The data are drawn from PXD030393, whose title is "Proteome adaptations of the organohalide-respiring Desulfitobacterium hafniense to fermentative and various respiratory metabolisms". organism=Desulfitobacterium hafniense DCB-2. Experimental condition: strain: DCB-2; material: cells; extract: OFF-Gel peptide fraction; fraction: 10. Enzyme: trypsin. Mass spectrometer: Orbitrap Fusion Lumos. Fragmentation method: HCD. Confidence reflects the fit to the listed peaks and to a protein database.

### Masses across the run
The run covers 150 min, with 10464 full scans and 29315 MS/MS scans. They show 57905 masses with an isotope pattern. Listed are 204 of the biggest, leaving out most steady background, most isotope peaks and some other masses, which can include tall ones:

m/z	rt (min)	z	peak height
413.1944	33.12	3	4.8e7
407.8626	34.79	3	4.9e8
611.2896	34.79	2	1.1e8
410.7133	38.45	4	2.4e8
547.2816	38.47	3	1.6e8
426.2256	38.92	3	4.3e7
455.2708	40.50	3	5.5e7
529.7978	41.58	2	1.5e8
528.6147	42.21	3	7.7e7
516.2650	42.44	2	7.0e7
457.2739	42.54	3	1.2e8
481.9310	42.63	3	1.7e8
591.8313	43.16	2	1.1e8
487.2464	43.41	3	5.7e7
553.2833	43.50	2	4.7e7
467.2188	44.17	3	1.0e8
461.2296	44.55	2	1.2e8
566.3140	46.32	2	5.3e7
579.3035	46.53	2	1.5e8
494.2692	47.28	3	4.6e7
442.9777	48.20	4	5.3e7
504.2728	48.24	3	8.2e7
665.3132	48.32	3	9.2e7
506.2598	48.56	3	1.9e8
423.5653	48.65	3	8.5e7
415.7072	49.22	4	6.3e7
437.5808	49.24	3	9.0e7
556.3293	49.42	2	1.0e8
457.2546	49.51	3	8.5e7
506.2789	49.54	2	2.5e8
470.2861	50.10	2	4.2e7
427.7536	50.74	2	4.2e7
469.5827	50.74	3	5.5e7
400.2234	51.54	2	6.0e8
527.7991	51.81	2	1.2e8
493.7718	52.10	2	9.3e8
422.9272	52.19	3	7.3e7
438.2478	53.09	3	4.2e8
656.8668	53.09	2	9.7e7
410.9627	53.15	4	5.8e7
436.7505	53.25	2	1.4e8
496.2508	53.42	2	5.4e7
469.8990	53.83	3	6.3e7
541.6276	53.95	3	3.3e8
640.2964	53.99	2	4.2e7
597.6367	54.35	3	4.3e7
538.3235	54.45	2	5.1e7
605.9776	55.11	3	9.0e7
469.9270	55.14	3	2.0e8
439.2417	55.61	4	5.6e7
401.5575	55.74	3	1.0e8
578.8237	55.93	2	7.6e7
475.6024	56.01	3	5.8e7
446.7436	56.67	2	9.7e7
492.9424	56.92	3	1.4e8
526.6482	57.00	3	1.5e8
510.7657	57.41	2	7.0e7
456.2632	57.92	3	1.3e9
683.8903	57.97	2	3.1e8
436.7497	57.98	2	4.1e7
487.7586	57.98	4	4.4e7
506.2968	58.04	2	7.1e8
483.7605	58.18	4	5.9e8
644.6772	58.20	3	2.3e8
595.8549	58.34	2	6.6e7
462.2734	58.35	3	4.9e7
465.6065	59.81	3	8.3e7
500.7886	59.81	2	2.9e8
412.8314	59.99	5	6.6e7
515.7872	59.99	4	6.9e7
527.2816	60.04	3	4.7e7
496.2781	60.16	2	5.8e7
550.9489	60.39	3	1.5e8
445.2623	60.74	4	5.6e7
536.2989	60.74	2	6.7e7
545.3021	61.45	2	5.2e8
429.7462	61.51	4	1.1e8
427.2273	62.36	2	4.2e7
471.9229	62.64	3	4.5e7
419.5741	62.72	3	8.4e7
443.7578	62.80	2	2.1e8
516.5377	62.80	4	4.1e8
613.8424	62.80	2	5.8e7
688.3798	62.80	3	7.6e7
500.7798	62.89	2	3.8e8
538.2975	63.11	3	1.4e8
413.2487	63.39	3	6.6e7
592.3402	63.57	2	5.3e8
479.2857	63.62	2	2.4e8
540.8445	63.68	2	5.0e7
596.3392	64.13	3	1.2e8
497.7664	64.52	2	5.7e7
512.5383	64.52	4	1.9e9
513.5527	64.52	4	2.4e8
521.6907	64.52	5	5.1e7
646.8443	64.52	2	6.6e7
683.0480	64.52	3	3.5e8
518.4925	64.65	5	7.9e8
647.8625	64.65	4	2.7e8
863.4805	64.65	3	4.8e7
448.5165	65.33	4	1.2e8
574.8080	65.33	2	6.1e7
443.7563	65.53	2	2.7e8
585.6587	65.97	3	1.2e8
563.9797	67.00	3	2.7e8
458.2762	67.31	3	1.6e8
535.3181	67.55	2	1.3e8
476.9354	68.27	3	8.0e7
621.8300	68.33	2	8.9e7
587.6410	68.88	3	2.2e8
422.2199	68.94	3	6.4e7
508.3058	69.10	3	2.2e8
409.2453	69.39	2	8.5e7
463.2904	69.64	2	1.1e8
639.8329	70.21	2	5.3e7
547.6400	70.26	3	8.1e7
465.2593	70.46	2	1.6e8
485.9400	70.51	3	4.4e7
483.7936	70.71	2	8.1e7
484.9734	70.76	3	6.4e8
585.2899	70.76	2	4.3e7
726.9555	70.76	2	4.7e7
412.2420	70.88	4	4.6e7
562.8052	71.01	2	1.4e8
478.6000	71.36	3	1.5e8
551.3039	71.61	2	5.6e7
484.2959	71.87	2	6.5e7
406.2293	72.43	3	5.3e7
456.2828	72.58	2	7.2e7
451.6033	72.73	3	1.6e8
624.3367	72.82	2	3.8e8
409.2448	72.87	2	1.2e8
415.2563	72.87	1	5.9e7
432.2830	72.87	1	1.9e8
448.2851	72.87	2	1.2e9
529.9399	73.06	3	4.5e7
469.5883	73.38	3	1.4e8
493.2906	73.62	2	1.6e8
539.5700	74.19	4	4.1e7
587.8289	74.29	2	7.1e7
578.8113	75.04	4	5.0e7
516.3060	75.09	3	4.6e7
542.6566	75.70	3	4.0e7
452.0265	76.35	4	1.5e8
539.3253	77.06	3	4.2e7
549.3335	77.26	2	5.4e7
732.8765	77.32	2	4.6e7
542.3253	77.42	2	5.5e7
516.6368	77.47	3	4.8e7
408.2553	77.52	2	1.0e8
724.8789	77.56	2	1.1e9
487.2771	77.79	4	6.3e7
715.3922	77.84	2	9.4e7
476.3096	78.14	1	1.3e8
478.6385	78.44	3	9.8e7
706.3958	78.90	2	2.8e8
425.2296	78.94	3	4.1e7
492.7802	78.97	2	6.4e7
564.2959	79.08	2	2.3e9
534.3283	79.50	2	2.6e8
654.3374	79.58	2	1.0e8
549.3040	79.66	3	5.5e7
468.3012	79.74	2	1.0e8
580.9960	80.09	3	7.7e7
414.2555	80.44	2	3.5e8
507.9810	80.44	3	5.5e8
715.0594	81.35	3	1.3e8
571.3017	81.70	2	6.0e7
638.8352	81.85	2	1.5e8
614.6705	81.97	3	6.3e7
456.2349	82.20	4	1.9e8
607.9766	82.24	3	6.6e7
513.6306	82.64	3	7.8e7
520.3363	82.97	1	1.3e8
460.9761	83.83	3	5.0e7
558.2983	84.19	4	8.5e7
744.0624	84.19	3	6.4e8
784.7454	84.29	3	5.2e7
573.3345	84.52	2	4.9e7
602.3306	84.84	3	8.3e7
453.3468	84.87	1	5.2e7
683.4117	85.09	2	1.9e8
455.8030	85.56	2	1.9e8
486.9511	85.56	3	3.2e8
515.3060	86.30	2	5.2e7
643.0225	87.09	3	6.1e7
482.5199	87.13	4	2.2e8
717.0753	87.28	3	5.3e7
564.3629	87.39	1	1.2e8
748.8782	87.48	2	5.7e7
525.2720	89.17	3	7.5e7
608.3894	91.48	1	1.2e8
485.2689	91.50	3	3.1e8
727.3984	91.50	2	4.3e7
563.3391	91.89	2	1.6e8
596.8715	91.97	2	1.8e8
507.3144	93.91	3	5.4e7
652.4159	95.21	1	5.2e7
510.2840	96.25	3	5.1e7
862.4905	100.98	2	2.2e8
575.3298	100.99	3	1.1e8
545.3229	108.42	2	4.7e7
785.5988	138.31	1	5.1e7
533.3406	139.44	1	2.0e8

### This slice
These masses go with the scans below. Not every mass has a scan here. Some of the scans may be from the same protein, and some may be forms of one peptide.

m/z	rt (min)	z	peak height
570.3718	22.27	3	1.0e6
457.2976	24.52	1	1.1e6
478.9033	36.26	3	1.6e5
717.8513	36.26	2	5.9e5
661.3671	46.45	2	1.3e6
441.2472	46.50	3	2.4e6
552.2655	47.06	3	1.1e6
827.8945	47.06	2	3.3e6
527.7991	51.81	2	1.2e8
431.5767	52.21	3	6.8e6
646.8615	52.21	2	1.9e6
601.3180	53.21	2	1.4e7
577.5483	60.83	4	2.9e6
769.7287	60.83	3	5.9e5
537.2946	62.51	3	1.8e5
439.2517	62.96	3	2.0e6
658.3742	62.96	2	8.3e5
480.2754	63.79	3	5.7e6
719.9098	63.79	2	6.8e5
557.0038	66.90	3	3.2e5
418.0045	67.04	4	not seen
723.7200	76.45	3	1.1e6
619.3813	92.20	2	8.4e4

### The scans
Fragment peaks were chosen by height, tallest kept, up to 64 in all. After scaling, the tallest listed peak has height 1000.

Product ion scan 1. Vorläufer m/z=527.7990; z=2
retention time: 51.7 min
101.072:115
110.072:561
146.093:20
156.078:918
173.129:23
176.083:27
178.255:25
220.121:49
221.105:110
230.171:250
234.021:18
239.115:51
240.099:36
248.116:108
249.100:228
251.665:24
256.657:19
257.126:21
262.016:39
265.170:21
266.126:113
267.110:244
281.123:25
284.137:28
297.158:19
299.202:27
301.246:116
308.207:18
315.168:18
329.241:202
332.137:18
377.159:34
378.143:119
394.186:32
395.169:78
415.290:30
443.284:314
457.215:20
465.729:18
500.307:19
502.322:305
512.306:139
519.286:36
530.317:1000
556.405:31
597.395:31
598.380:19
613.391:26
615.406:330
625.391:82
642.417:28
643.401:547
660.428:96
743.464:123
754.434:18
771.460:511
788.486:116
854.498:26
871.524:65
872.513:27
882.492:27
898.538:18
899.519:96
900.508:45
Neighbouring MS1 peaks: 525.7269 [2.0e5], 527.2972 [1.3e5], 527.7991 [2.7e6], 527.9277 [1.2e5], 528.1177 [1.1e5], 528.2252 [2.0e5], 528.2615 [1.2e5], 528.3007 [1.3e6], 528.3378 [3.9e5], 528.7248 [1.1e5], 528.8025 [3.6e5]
Peptide: [+229.1629]-VNSIQQH
Match probability: 0.99
Protein: Peptidoglycan-binding LysM (Dhaf_2273, B8FSU3)
Fragment ions:
101.072,imm. Q
110.072,imm. H
156.078,y1+
230.171,whole tag
257.126,internal QQ
266.126,y2-H2O+
267.110,y2-NH3+
284.137,y2+
297.158,internal NSI-H2O
301.246,a1+
315.168,internal NSI
329.241,b1+
394.186,y3-H2O+
395.169,y3-NH3+
415.290,a2+
443.284,b2+
502.322,a3+
512.306,b3-H2O+
519.286,prec-NH3++
530.317,b3+
615.406,a4+
625.391,b4-H2O+
643.401,b4+
743.464,a5+
754.434,b5-NH3+
771.460,b5+
871.524,a6+
882.492,b6-NH3+
899.519,b6+

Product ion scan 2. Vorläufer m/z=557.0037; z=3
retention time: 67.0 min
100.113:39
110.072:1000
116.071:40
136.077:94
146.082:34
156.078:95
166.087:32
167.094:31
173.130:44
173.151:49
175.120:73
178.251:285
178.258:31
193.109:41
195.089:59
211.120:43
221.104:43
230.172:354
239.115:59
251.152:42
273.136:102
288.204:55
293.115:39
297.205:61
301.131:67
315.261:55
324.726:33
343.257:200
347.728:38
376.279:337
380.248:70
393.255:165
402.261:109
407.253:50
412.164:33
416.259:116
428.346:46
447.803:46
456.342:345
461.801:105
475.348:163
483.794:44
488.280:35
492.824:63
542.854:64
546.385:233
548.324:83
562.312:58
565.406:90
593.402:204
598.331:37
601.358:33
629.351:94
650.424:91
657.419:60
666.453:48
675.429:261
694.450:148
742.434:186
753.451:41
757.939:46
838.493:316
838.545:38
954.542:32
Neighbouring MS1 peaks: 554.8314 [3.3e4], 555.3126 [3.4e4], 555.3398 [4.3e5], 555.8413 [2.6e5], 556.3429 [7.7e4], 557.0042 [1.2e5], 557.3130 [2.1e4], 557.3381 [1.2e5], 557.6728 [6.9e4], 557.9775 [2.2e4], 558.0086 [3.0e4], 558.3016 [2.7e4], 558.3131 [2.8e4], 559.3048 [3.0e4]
Peptide: [+229.1629]-LLHTHYEAVK[+229.1629]
Match probability: 0.99
Protein: Hydrogenase, Fe-only (Dhaf_2037, B8FRF9)
Fragment ions:
110.072,imm. H
136.077,imm. Y
211.120,internal HT-CO
221.104,internal HT-H2O
230.172,whole tag
239.115,internal HT
251.152,internal LH
273.136,internal HY-CO
293.115,internal YE
297.205,b3++
301.131,internal HY
315.261,a1+
343.257,b1+
347.728,b4++
376.279,y1+
407.253,b5-H2O++
416.259,b5++
428.346,a2+
456.342,b2+
475.348,y2+
488.280,y6++
546.385,y3+
562.312,b7++
565.406,a3+
593.402,b3+
598.331,y8-H2O++
657.419,y4-H2O+
666.453,a4+
675.429,y4+
694.450,b4+
838.493,y5+

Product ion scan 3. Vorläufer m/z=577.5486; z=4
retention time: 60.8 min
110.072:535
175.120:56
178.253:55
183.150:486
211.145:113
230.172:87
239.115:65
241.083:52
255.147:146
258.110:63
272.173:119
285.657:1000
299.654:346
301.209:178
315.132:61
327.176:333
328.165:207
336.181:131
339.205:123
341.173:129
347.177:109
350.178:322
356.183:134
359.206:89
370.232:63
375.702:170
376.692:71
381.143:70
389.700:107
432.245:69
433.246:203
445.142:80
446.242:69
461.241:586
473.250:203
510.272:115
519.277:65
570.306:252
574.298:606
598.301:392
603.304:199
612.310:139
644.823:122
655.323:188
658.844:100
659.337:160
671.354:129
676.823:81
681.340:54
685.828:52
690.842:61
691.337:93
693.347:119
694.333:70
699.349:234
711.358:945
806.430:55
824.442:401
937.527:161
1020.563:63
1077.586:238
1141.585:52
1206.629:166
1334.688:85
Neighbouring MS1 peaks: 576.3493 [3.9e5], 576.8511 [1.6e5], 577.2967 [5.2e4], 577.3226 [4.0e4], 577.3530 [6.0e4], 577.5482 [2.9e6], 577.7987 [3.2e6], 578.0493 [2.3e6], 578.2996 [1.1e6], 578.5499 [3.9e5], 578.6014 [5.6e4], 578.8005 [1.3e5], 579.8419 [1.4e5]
Peptide: [+229.1629]-AC[+57.0215]HTPIQEGM[+15.9949]IIHTNSPR
Match probability: 0.99
Protein: Hydrogenase, Fe-only (Dhaf_2037, B8FRF9)
Fragment ions:
110.072,imm. H
175.120,y1+
183.150,internal PI-CO
211.145,internal PI
230.172,whole tag
239.115,internal HT
255.147,y2-NH3+
258.110,internal QE
272.173,y2+
299.654,b3++
301.209,b1+
315.132,internal QEG
339.205,internal PIQ
341.173,b4-H2O++
347.177,y6-H2O++
350.178,b4++
356.183,y6++
359.206,y3+
389.700,b5-H2O++
433.246,a2+
446.242,b6-H2O++
461.241,b2+
473.250,y4+
510.272,b7-H2O++
519.277,b7++
570.306,a3+
574.298,y5+
598.301,b3+
603.304,b9-H2O++
612.310,b9++
671.354,a4+
676.823,b10-H2O++
681.340,b4-H2O+
685.828,b10++
690.842,y12-H2O++
691.337,y12-NH3++
693.347,y6-H2O+
694.333,y6-NH3+
699.349,b4+
711.358,y6+
806.430,y7-H2O+
824.442,y7+
937.527,y8+
1020.563,y9-CH4SO+
1077.586,y10-CH4SO+
1141.585,y10+
1206.629,y11-CH4SO+
1334.688,y12-CH4SO+

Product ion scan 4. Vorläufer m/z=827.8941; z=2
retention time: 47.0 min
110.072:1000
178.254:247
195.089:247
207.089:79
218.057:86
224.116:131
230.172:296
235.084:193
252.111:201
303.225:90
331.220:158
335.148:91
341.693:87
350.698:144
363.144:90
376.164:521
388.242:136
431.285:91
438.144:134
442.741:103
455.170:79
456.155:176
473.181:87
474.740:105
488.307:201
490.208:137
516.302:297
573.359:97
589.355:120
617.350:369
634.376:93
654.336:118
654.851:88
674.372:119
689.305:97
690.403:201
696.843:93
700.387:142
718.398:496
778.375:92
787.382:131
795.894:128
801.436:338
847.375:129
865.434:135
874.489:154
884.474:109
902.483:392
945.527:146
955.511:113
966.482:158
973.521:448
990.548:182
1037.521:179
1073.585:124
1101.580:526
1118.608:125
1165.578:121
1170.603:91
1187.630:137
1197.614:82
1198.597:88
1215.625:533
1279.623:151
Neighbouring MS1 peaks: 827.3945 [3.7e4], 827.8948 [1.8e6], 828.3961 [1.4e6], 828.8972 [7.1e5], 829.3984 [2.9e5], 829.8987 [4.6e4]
Peptide: [+229.1629]-TGQTTM[+15.9949]TAQNHGY
Match probability: 0.99
Protein: Carbamoyl phosphate synthase small chain (carA, B8FT11)
Fragment ions:
110.072,imm. H
230.172,whole tag
303.225,a1+
331.220,b1+
376.164,y3+
388.242,b2+
473.181,y4-NH3+
488.307,a3+
490.208,y4+
516.302,b3+
589.355,a4+
617.350,b4+
689.305,y6+
690.403,a5+
700.387,b5-H2O+
718.398,b5+
795.894,prec-CH4SO++
801.436,b6-CH4SO+
865.434,b6+
902.483,b7-CH4SO+
966.482,b7+
973.521,b8-CH4SO+
1037.521,b8+
1101.580,b9-CH4SO+
1165.578,b9+
1215.625,b10-CH4SO+
1279.623,b10+

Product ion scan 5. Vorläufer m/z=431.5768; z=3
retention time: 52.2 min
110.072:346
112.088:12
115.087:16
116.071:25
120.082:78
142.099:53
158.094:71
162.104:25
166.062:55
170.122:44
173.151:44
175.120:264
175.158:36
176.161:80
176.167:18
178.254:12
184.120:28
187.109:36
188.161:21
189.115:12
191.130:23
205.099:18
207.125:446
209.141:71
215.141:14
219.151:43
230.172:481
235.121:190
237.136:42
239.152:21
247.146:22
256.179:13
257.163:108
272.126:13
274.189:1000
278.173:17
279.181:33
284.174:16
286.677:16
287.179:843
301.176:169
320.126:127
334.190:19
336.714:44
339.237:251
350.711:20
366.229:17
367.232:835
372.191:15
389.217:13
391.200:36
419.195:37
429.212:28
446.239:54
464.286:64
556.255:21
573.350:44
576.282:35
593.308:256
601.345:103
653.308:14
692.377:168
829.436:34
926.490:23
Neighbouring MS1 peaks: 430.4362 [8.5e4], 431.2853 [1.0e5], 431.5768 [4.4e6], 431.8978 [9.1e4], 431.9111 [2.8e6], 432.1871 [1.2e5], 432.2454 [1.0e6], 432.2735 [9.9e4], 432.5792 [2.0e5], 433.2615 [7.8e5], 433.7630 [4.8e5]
Peptide: [+229.1629]-HPHVFGDVR
Match probability: 0.99
Protein: MazG family protein (Dhaf_0134, B8FZC0)
Fragment ions:
110.072,imm. H
112.088,imm. R-NH3
120.082,imm. F
158.094,y1-NH3+
175.120,y1+
184.120,b1++
205.099,internal FG
207.125,internal PH-CO
209.141,internal HV-CO
219.151,internal VF-CO
230.172,whole tag
235.121,internal PH
237.136,internal HV
247.146,internal VF
256.179,y2-H2O+
257.163,y2-NH3+
272.126,internal GDV
274.189,y2+
301.176,b3++
320.126,internal FGD
334.190,internal PHV
339.237,a1+
350.711,b4++
367.232,b1+
372.191,y3-NH3+
389.217,y3+
419.195,internal VFGD
429.212,y4-NH3+
446.239,y4+
464.286,b2+
573.350,a3+
576.282,y5-NH3+
593.308,y5+
601.345,b3+
653.308,internal PHVFGD
692.377,y6+
829.436,y7+
926.490,y8+

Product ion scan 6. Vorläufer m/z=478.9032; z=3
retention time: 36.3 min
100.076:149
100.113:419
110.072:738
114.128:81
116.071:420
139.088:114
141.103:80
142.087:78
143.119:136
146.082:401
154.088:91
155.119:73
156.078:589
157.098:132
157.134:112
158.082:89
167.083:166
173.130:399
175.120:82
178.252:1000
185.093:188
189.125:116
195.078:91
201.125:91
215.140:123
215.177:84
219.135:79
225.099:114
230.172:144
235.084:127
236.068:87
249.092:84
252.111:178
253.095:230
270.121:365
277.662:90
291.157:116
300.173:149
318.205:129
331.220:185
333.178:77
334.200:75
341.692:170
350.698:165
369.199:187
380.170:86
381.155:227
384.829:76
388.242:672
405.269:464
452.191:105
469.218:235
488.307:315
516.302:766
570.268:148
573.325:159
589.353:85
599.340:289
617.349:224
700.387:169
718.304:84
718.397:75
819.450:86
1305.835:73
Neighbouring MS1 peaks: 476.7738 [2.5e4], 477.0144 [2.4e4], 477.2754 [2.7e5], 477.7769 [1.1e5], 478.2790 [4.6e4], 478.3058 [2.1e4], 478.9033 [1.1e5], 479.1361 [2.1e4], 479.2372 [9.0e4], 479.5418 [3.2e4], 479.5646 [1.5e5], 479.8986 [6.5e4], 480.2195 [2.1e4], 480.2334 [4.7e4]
Relative to scan 4, the neutral mass is about 220.09 Da lighter. Shared peaks include that scan's b1+, b2+, b3+, b4+ and b5+. Shifted by that mass: scan 4's y3+ to 156.078 (y1+ here), y4+ to 270.121 (y2+ here), y6+ to 469.218 (y4+ here).
Peptide: [+229.1629]-TGQTTM[+15.9949]TAQNH
Match probability: 0.99
Protein: Carbamoyl phosphate synthase small chain (carA, B8FT11)
Fragment ions:
110.072,imm. H
156.078,y1+
230.172,whole tag
249.092,internal TM[+15.9949]
252.111,y2-H2O+
253.095,y2-NH3+
270.121,y2+
331.220,b1+
380.170,y3-H2O+
381.155,y3-NH3+
388.242,b2+
452.191,y4-NH3+
469.218,y4+
488.307,a3+
516.302,b3+
570.268,y5+
589.353,a4+
599.340,b4-H2O+
617.349,b4+
700.387,b5-H2O+
718.397,b5+

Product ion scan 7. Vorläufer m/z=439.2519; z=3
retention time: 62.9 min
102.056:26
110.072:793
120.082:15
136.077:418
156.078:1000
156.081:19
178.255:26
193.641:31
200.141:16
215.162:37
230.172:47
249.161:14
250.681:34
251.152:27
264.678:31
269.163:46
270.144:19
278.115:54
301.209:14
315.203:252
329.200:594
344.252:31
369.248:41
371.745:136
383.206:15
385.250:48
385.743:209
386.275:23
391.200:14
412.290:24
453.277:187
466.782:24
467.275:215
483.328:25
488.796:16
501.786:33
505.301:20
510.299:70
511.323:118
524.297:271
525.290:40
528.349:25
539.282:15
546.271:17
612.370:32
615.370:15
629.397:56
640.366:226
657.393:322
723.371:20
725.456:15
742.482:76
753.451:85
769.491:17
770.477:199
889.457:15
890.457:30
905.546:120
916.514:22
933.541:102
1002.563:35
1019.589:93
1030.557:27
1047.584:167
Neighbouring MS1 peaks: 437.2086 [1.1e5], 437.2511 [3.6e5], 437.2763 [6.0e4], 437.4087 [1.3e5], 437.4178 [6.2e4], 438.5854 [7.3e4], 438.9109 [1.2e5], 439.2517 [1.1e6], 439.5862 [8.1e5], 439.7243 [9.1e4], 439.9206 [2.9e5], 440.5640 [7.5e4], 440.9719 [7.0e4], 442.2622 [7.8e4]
Peptide: [+229.1629]-RAAEIYNLH
Match probability: 0.99
Protein: Prephenate dehydratase (pheA, B8G013)
Fragment ions:
102.056,imm. E
110.072,imm. H
136.077,imm. Y
156.078,y1+
193.641,b1++
230.172,whole tag
251.152,y2-H2O+
264.678,b3++
269.163,y2+
278.115,internal YN
329.200,b4++
383.206,y3+
385.743,b5++
386.275,b1+
391.200,internal IYN
467.275,b6++
511.323,b3-NH3+
524.297,b7++
528.349,b3+
546.271,y4+
629.397,a4+
640.366,b4-NH3+
657.393,b4+
742.482,a5+
753.451,b5-NH3+
770.477,b5+
905.546,a6+
916.514,b6-NH3+
933.541,b6+
1019.589,a7+
1030.557,b7-NH3+
1047.584,b7+

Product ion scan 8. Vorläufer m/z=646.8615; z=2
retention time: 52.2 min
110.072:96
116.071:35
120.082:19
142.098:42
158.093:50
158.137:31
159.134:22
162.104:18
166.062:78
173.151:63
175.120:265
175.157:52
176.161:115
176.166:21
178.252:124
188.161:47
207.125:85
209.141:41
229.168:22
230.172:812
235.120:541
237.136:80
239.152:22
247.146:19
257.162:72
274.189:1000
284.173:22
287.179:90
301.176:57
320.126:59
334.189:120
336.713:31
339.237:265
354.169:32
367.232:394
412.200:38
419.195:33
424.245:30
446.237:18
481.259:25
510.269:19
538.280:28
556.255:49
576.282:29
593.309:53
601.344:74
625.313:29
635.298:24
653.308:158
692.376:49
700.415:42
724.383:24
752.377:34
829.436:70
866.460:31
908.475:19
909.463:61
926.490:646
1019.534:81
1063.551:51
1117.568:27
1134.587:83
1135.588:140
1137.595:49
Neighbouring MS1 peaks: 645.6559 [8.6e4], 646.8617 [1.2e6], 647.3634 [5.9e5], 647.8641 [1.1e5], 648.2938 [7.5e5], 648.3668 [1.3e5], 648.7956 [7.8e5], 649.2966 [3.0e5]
The same neutral mass as scan 5, in a different charge state and at about the same time. Shared peaks include scan 5's b3+, y1+, y2+, y4+, y5+, y6+, y7+ and y8+.
Peptide: [+229.1629]-HPHVFGDVR
Match probability: 0.99
Protein: MazG family protein (Dhaf_0134, B8FZC0)
Fragment ions:
110.072,imm. H
120.082,imm. F
158.093,y1-NH3+
175.120,y1+
207.125,internal PH-CO
209.141,internal HV-CO
230.172,whole tag
235.120,internal PH
237.136,internal HV
247.146,internal VF
257.162,y2-NH3+
274.189,y2+
320.126,internal FGD
334.189,internal PHV
339.237,a1+
367.232,b1+
419.195,internal VFGD
424.245,b5++
446.237,y4+
481.259,internal PHVF
510.269,b7++
538.280,internal PHVFG
576.282,y5-NH3+
593.309,y5+
601.344,b3+
653.308,internal PHVFGD
692.376,y6+
700.415,b4+
829.436,y7+
908.475,y8-H2O+
909.463,y8-NH3+
926.490,y8+
1019.534,b7+

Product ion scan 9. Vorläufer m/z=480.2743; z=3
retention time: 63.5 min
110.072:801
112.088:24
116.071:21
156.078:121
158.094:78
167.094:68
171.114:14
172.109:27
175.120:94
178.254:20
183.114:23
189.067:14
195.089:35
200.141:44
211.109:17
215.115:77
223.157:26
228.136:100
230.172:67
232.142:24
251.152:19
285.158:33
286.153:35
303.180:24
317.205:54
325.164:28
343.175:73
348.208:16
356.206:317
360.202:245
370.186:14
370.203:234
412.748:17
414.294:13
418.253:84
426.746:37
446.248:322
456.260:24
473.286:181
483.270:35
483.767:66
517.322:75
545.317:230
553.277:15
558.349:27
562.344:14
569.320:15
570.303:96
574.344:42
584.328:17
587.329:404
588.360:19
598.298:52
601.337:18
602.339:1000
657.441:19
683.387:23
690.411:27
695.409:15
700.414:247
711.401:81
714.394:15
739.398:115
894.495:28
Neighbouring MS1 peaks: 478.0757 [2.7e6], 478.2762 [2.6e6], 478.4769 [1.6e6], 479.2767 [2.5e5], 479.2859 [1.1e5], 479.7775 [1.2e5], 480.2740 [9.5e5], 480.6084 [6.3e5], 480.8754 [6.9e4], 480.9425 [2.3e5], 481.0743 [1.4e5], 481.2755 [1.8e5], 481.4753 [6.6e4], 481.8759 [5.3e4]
Peptide: [+229.1629]-SEVGHLNIGAGR
Match probability: 0.99
Protein: 2,3-bisphosphoglycerate-independent phosphoglycerate mutase (gpmI, B8FXW0)
Fragment ions:
110.072,imm. H
112.088,imm. R-NH3
158.094,y1-NH3+
167.094,internal GH-CO
171.114,internal IG
175.120,y1+
195.089,internal GH
200.141,internal LN-CO
215.115,y2-NH3+
223.157,internal HL-CO
228.136,internal LN
230.172,whole tag
232.142,y2+
251.152,internal HL
285.158,internal NIG
286.153,y3-NH3+
303.180,y3+
317.205,b1+
343.175,y4-NH3+
360.202,y4+
370.203,b5++
418.253,a2+
426.746,b6++
446.248,b2+
456.260,y5-NH3+
473.286,y5+
483.767,b7++
517.322,a3+
545.317,b3+
570.303,y6-NH3+
574.344,a4+
584.328,b4-H2O+
587.329,y6+
602.339,b4+
683.387,y7-NH3+
700.414,y7+
711.401,a5+
739.398,b5+
894.495,y9+

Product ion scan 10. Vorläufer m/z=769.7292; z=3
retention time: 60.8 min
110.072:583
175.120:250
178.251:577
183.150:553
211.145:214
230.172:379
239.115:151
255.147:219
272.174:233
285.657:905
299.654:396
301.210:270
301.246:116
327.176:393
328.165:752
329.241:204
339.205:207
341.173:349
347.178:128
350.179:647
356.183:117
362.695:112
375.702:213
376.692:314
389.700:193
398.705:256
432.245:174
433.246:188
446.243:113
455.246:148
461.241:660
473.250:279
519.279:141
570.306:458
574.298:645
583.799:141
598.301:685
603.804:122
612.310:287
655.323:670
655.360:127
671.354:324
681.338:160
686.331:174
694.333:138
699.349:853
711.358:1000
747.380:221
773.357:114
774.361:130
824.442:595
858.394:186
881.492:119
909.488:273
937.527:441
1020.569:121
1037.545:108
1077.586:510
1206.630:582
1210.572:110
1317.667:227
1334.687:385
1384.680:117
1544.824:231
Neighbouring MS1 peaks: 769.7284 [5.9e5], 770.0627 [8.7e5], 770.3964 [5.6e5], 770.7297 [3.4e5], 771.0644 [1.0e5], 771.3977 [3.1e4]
Same neutral mass as scan 3, at another charge and at about the same time. Recurring here: scan 3's y1+, y2+, y4+, y5+, y6+, y6++, y7+ and y8+.
Peptide: [+229.1629]-AC[+57.0215]HTPIQEGM[+15.9949]IIHTNSPR
Match probability: 0.99
Protein: Hydrogenase, Fe-only (Dhaf_2037, B8FRF9)
Fragment ions:
110.072,imm. H
175.120,y1+
183.150,internal PI-CO
211.145,internal PI
230.172,whole tag
239.115,internal HT
255.147,y2-NH3+
272.174,y2+
299.654,b3++
301.210,b1+
339.205,internal PIQ
341.173,b4-H2O++
347.178,y6-H2O++
350.179,b4++
356.183,y6++
389.700,b5-H2O++
398.705,b5++
433.246,a2+
446.243,b6-H2O++
455.246,b6++
461.241,b2+
473.250,y4+
519.279,b7++
570.306,a3+
574.298,y5+
583.799,b8++
598.301,b3+
612.310,b9++
671.354,a4+
681.338,b4-H2O+
694.333,y6-NH3+
699.349,b4+
711.358,y6+
747.380,y13-H2O++
824.442,y7+
881.492,a6+
909.488,b6+
937.527,y8+
1020.569,y9-CH4SO+
1037.545,b7+
1077.586,y10-CH4SO+
1206.630,y11-CH4SO+
1334.687,y12-CH4SO+
1544.824,y14-CH4SO+

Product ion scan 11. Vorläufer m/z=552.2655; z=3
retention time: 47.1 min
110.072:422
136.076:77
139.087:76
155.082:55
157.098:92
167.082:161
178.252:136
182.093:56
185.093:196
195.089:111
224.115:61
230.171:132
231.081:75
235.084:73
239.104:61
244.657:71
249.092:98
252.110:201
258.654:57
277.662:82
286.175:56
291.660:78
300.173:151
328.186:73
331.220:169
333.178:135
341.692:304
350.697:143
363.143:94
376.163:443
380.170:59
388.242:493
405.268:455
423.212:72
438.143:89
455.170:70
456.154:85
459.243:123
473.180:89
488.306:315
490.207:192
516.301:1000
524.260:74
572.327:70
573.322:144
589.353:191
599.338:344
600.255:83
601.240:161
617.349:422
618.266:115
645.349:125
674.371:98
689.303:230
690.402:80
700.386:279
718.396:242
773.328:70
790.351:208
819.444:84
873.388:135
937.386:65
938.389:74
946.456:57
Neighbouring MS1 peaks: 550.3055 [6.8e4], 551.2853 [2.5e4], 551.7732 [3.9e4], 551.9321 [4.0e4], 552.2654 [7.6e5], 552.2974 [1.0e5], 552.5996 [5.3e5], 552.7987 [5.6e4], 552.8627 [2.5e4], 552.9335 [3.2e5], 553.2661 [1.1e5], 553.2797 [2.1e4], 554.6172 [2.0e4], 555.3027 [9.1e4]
Same neutral mass as scan 4, in a different charge state and at about the same time. Recurring here: scan 4's b1+, b2+, b3+, b4+, b5+, y3+, y4+ and y6+.
Peptide: [+229.1629]-TGQTTM[+15.9949]TAQNHGY
Match probability: 0.99
Protein: Carbamoyl phosphate synthase small chain (carA, B8FT11)
Fragment ions:
110.072,imm. H
136.076,imm. Y
195.089,internal HG
224.115,internal NH-CO
230.171,whole tag
231.081,internal TM[+15.9949]-H2O
239.104,y2+
249.092,internal TM[+15.9949]
252.110,internal NH
331.220,b1+
376.163,y3+
380.170,internal QNH
388.242,b2+
473.180,y4-NH3+
488.306,a3+
490.207,y4+
516.301,b3+
589.353,a4+
599.338,b4-H2O+
601.240,y5-NH3+
617.349,b4+
618.266,y5+
689.303,y6+
690.402,a5+
700.386,b5-H2O+
718.396,b5+
773.328,y7-NH3+
790.351,y7+
873.388,y8-CH4SO+
937.386,y8+
938.389,y8+ iso1

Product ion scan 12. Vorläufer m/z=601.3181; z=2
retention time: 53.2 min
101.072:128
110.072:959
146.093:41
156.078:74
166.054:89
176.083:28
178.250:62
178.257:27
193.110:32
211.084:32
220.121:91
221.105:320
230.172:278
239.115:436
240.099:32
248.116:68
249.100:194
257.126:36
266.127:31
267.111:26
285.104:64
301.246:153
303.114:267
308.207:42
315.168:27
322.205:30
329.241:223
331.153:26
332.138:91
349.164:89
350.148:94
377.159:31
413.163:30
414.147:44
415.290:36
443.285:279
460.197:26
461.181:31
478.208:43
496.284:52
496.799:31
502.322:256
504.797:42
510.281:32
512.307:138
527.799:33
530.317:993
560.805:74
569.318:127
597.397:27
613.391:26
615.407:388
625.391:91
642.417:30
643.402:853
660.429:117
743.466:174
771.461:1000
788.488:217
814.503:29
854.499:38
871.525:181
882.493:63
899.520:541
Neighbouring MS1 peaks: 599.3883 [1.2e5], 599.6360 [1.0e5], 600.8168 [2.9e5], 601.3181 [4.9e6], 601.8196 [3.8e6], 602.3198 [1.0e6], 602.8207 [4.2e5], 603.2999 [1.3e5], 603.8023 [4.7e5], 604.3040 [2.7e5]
Against scan 1, the neutral mass is about 147.04 Da heavier. Recurring here: scan 1's b1+, b2+, b3+, b4+, b5+ and b6+. Shifted by that mass: that scan's y1+ to 303.114 (y2+ here).
Peptide: [+229.1629]-VNSIQQHM[+15.9949]
Match probability: 0.75
Also possible: [+229.1629]-VNSIQQH[+15.9949]M, probability 0.25
The peaks do not settle the modification site.
Protein: Peptidoglycan-binding LysM (Dhaf_2273, B8FSU3)
Fragment ions under the best match:
101.072,imm. Q
110.072,imm. H
166.054,y1+
230.172,whole tag
239.115,y2-CH4SO+
257.126,internal QQ
266.127,internal QH
285.104,y2-H2O+
301.246,a1+
303.114,y2+
315.168,internal NSI
329.241,b1+
413.163,y3-H2O+
414.147,y3-NH3+
415.290,a2+
443.285,b2+
502.322,a3+
510.281,b7-NH3++
512.307,b3-H2O+
530.317,b3+
569.318,prec-CH4SO++
615.407,a4+
625.391,b4-H2O+
643.402,b4+
743.466,a5+
771.461,b5+
871.525,a6+
882.493,b6-NH3+
899.520,b6+

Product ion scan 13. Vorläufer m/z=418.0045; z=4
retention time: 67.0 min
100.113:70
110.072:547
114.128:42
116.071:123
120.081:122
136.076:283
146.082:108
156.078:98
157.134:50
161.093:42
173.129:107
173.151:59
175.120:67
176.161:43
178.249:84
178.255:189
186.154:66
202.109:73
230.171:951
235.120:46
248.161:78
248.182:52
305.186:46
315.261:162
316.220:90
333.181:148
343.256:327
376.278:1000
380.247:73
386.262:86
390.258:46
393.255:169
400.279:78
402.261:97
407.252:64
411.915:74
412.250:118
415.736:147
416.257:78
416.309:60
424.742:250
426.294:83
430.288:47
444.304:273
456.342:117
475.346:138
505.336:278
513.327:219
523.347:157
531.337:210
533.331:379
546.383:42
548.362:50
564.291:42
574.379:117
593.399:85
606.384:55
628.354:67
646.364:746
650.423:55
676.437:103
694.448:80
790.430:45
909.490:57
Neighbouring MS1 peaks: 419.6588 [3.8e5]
Same neutral mass as scan 2, in a different charge state and at about the same time. The peaks in common include that scan's b1+, b2+, b3+, b4+, b5++, y1+, y2+ and y3+.
Peptide: [+229.1629]-LLHTHYEAVK[+229.1629]
Match probability: 0.99
Protein: Hydrogenase, Fe-only (Dhaf_2037, B8FRF9)
Fragment ions:
110.072,imm. H
136.076,imm. Y
230.171,whole tag
315.261,a1+
343.256,b1+
376.278,y1+
407.252,b5-H2O++
416.257,b5++
456.342,b2+
475.346,y2+
546.383,y3+
593.399,b3+
676.437,b4-H2O+
694.448,b4+

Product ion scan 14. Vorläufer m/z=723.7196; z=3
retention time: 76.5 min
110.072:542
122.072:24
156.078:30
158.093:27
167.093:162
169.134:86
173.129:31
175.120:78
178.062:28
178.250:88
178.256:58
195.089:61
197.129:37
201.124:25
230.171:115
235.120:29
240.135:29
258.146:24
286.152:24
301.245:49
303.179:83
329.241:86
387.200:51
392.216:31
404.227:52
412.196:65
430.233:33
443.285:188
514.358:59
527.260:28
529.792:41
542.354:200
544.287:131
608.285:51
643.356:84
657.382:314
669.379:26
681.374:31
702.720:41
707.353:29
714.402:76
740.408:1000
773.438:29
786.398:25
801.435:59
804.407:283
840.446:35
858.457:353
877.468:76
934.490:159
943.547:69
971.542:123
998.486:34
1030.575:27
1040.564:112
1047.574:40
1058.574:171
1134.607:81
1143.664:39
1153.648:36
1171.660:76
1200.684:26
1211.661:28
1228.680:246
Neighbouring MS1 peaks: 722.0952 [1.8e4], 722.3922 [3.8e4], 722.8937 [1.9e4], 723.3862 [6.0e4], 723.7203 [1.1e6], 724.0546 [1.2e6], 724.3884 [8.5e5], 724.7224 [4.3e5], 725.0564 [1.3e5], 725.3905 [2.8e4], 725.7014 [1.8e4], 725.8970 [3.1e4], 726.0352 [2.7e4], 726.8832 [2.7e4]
Peptide: [+229.1629]-VNVN[+0.9840]GSGISLGHPVGM[+15.9949]TGAR
Match probability: 0.99
Protein: Acetyl-CoA acetyltransferase (Dhaf_3545, B8FQA2)
Fragment ions:
110.072,imm. H
158.093,y1-NH3+
167.093,internal GH-CO
169.134,internal PV-CO
173.129,internal IS-CO
175.120,y1+
195.089,internal GH
197.129,internal PV
201.124,internal IS
230.171,whole tag
235.120,internal HP
240.135,internal SGI-H2O
258.146,internal SGI
286.152,y3-NH3+
301.245,a1+
303.179,y3+
329.241,b1+
387.200,y4-NH3+
404.227,y4+
443.285,b2+
514.358,a3+
542.354,b3+
544.287,y6-CH4SO+
608.285,y6+
643.356,y7-CH4SO+
657.382,b4+
707.353,y7+
714.402,b5+
740.408,y8-CH4SO+
773.438,a6+
786.398,y8-H2O+
801.435,b6+
804.407,y8+
840.446,b7-H2O+
858.457,b7+
877.468,y9-CH4SO+
934.490,y10-CH4SO+
943.547,a8+
971.542,b8+
998.486,y10+
1030.575,a9+
1040.564,b9-H2O+
1047.574,y11-CH4SO+
1058.574,b9+
1134.607,y12-CH4SO+
1143.664,a10+
1153.648,b10-H2O+
1171.660,b10+
1200.684,a11+
1211.661,b11-NH3+
1228.680,b11+

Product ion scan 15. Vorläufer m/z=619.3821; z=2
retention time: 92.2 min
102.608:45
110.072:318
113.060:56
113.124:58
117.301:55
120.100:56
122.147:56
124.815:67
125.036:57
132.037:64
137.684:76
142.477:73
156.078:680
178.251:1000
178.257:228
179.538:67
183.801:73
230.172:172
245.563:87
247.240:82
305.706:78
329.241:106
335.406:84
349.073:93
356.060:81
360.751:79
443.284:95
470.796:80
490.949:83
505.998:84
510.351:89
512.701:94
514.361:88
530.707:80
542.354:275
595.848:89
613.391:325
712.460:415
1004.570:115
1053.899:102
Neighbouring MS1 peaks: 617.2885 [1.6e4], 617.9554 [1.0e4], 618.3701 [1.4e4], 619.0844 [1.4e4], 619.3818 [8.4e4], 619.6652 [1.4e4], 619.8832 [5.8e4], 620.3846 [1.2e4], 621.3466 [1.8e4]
Peptide: [+229.1629]-VNVAVISGLH
Match probability: 0.99
Protein: Hydrogenase, Fe-only (Dhaf_2037, B8FRF9)
Fragment ions:
110.072,imm. H
156.078,y1+
230.172,whole tag
329.241,b1+
443.284,b2+
514.361,a3+
542.354,b3+
613.391,b4+
712.460,b5+

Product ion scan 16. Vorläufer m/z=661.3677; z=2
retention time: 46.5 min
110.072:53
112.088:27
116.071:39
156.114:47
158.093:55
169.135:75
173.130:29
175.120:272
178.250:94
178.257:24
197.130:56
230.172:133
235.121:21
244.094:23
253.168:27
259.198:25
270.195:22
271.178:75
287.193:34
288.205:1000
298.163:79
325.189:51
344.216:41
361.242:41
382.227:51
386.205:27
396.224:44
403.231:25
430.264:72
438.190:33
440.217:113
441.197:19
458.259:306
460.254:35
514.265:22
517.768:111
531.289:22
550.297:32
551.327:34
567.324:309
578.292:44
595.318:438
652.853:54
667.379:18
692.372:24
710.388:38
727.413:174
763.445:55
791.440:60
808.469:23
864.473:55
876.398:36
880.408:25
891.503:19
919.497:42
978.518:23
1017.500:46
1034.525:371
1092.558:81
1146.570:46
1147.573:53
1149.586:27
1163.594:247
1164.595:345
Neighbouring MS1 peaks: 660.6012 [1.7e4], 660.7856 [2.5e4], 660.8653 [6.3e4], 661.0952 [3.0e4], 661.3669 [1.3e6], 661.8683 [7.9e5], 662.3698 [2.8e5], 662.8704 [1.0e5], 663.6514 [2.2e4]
Peptide: [+229.1629]-GGNHPVQDLR
Match probability: 0.99
Protein: Carbamoyl phosphate synthase small chain (carA, B8FT11)
Fragment ions:
110.072,imm. H
112.088,imm. R-NH3
158.093,y1-NH3+
169.135,internal PV-CO
175.120,y1+
197.130,internal PV
230.172,whole tag
235.121,internal HP
244.094,internal QD
259.198,a1+
270.195,y2-H2O+
271.178,y2-NH3+
287.193,b1+
288.205,y2+
325.189,internal PVQ
344.216,b2+
386.205,y3-NH3+
396.224,b6++
403.231,y3+
430.264,a3+
440.217,internal PVQD
458.259,b3+
460.254,b7++
514.265,y4-NH3+
517.768,b8++
531.289,y4+
567.324,a4+
578.292,b4-NH3+
595.318,b4+
652.853,prec-NH3++
692.372,b5+
710.388,y6-NH3+
727.413,y6+
763.445,a6+
791.440,b6+
864.473,y7+
891.503,a7+
919.497,b7+
978.518,y8+
1017.500,b8-NH3+
1034.525,b8+

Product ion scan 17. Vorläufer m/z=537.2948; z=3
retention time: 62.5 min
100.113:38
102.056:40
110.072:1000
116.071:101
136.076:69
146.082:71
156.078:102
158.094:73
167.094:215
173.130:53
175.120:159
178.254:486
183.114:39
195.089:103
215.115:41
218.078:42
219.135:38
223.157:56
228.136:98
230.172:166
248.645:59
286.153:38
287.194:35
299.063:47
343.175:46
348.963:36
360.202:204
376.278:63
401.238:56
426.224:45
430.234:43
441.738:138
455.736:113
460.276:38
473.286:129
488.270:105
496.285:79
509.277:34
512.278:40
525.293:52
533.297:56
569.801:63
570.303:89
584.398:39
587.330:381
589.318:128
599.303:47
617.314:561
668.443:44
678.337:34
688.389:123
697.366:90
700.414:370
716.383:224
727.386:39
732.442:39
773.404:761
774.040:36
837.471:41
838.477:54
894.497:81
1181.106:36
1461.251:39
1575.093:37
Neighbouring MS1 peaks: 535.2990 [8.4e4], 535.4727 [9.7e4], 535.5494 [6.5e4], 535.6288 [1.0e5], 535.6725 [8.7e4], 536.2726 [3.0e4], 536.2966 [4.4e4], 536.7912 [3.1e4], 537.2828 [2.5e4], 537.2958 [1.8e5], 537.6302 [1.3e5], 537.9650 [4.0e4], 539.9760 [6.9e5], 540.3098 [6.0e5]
Compared with scan 9, this peptide measures about 171.06 Da heavier. The peaks in common include scan 9's y1+, y4+, y5+, y6+, y7+ and y9+. Shifted by that mass, divided by the ion's charge: scan 9's b1+ to 488.270 (b3+ here), b2+ to 617.314 (b4+ here), b3+ to 716.383 (b5+ here), b4+ to 773.404 (b6+ here), b5++ to 455.736 (b7++ here).
Peptide: [+229.1629]-GNSEVGHLNIGAGR
Match probability: 0.99
Protein: 2,3-bisphosphoglycerate-independent phosphoglycerate mutase (gpmI, B8FXW0)
Fragment ions:
102.056,imm. E
110.072,imm. H
158.094,y1-NH3+
167.094,internal GH-CO
175.120,y1+
195.089,internal GH
215.115,y2-NH3+
228.136,internal LN
230.172,whole tag
286.153,y3-NH3+
287.194,b1+
343.175,y4-NH3+
360.202,y4+
401.238,b2+
455.736,b7++
460.276,a3+
473.286,y5+
488.270,b3+
512.278,b8++
570.303,y6-NH3+
587.330,y6+
589.318,a4+
599.303,b4-H2O+
617.314,b4+
688.389,a5+
700.414,y7+
716.383,b5+
773.404,b6+
837.471,y8+
894.497,y9+

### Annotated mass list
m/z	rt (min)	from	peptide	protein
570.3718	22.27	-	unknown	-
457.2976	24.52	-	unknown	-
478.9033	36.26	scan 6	[+229.1629]-TGQTTM[+15.9949]TAQNH	carA
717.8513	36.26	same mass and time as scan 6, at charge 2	[+229.1629]-TGQTTM[+15.9949]TAQNH	carA
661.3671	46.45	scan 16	[+229.1629]-GGNHPVQDLR	carA
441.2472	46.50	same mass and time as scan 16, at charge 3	[+229.1629]-GGNHPVQDLR	carA
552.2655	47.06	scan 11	[+229.1629]-TGQTTM[+15.9949]TAQNHGY	carA
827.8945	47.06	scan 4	[+229.1629]-TGQTTM[+15.9949]TAQNHGY	carA
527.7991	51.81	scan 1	[+229.1629]-VNSIQQH	Peptidoglycan-binding LysM (B8FSU3)
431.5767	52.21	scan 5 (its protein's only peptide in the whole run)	[+229.1629]-HPHVFGDVR	MazG family protein (B8FZC0) (rests on one peptide)
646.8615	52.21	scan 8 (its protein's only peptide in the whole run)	[+229.1629]-HPHVFGDVR	MazG family protein (B8FZC0) (rests on one peptide)
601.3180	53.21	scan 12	[+229.1629]-VNSIQQHM[+15.9949] (site uncertain)	Peptidoglycan-binding LysM (B8FSU3)
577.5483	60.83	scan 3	[+229.1629]-AC[+57.0215]HTPIQEGM[+15.9949]IIHTNSPR	Hydrogenase, Fe-only (B8FRF9)
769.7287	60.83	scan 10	[+229.1629]-AC[+57.0215]HTPIQEGM[+15.9949]IIHTNSPR	Hydrogenase, Fe-only (B8FRF9)
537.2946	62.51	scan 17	[+229.1629]-GNSEVGHLNIGAGR	gpmI
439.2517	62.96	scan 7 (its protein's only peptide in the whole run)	[+229.1629]-RAAEIYNLH	pheA (rests on one peptide)
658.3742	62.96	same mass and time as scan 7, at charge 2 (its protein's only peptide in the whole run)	[+229.1629]-RAAEIYNLH	pheA (rests on one peptide)
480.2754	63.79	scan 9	[+229.1629]-SEVGHLNIGAGR	gpmI
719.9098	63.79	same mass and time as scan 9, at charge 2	[+229.1629]-SEVGHLNIGAGR	gpmI
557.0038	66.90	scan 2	[+229.1629]-LLHTHYEAVK[+229.1629]	Hydrogenase, Fe-only (B8FRF9)
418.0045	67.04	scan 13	[+229.1629]-LLHTHYEAVK[+229.1629]	Hydrogenase, Fe-only (B8FRF9)
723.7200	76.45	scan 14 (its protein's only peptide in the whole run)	[+229.1629]-VNVN[+0.9840]GSGISLGHPVGM[+15.9949]TGAR	Acetyl-CoA acetyltransferase (B8FQA2) (rests on one peptide)
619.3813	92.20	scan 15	[+229.1629]-VNVAVISGLH	Hydrogenase, Fe-only (B8FRF9)

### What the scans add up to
- Scans 1 and 12: 2 peptides of Peptidoglycan-binding LysM (Dhaf_2273, B8FSU3). These scans cover residues 40-47 of its 546 residues.
- Scans 2, 3, 10, 13 and 15: 3 peptides of Hydrogenase, Fe-only (Dhaf_2037, B8FRF9). These scans cover residues 72-89, 948-957 and 1045-1054 of its 1150 residues.
- Scans 4, 6, 11 and 16: 3 peptides of Carbamoyl phosphate synthase small chain (carA, B8FT11). These scans cover residues 278-300 of its 367 residues.
- Scans 9 and 17: 2 peptides of 2,3-bisphosphoglycerate-independent phosphoglycerate mutase (gpmI, B8FXW0). These scans cover residues 58-71 of its 511 residues.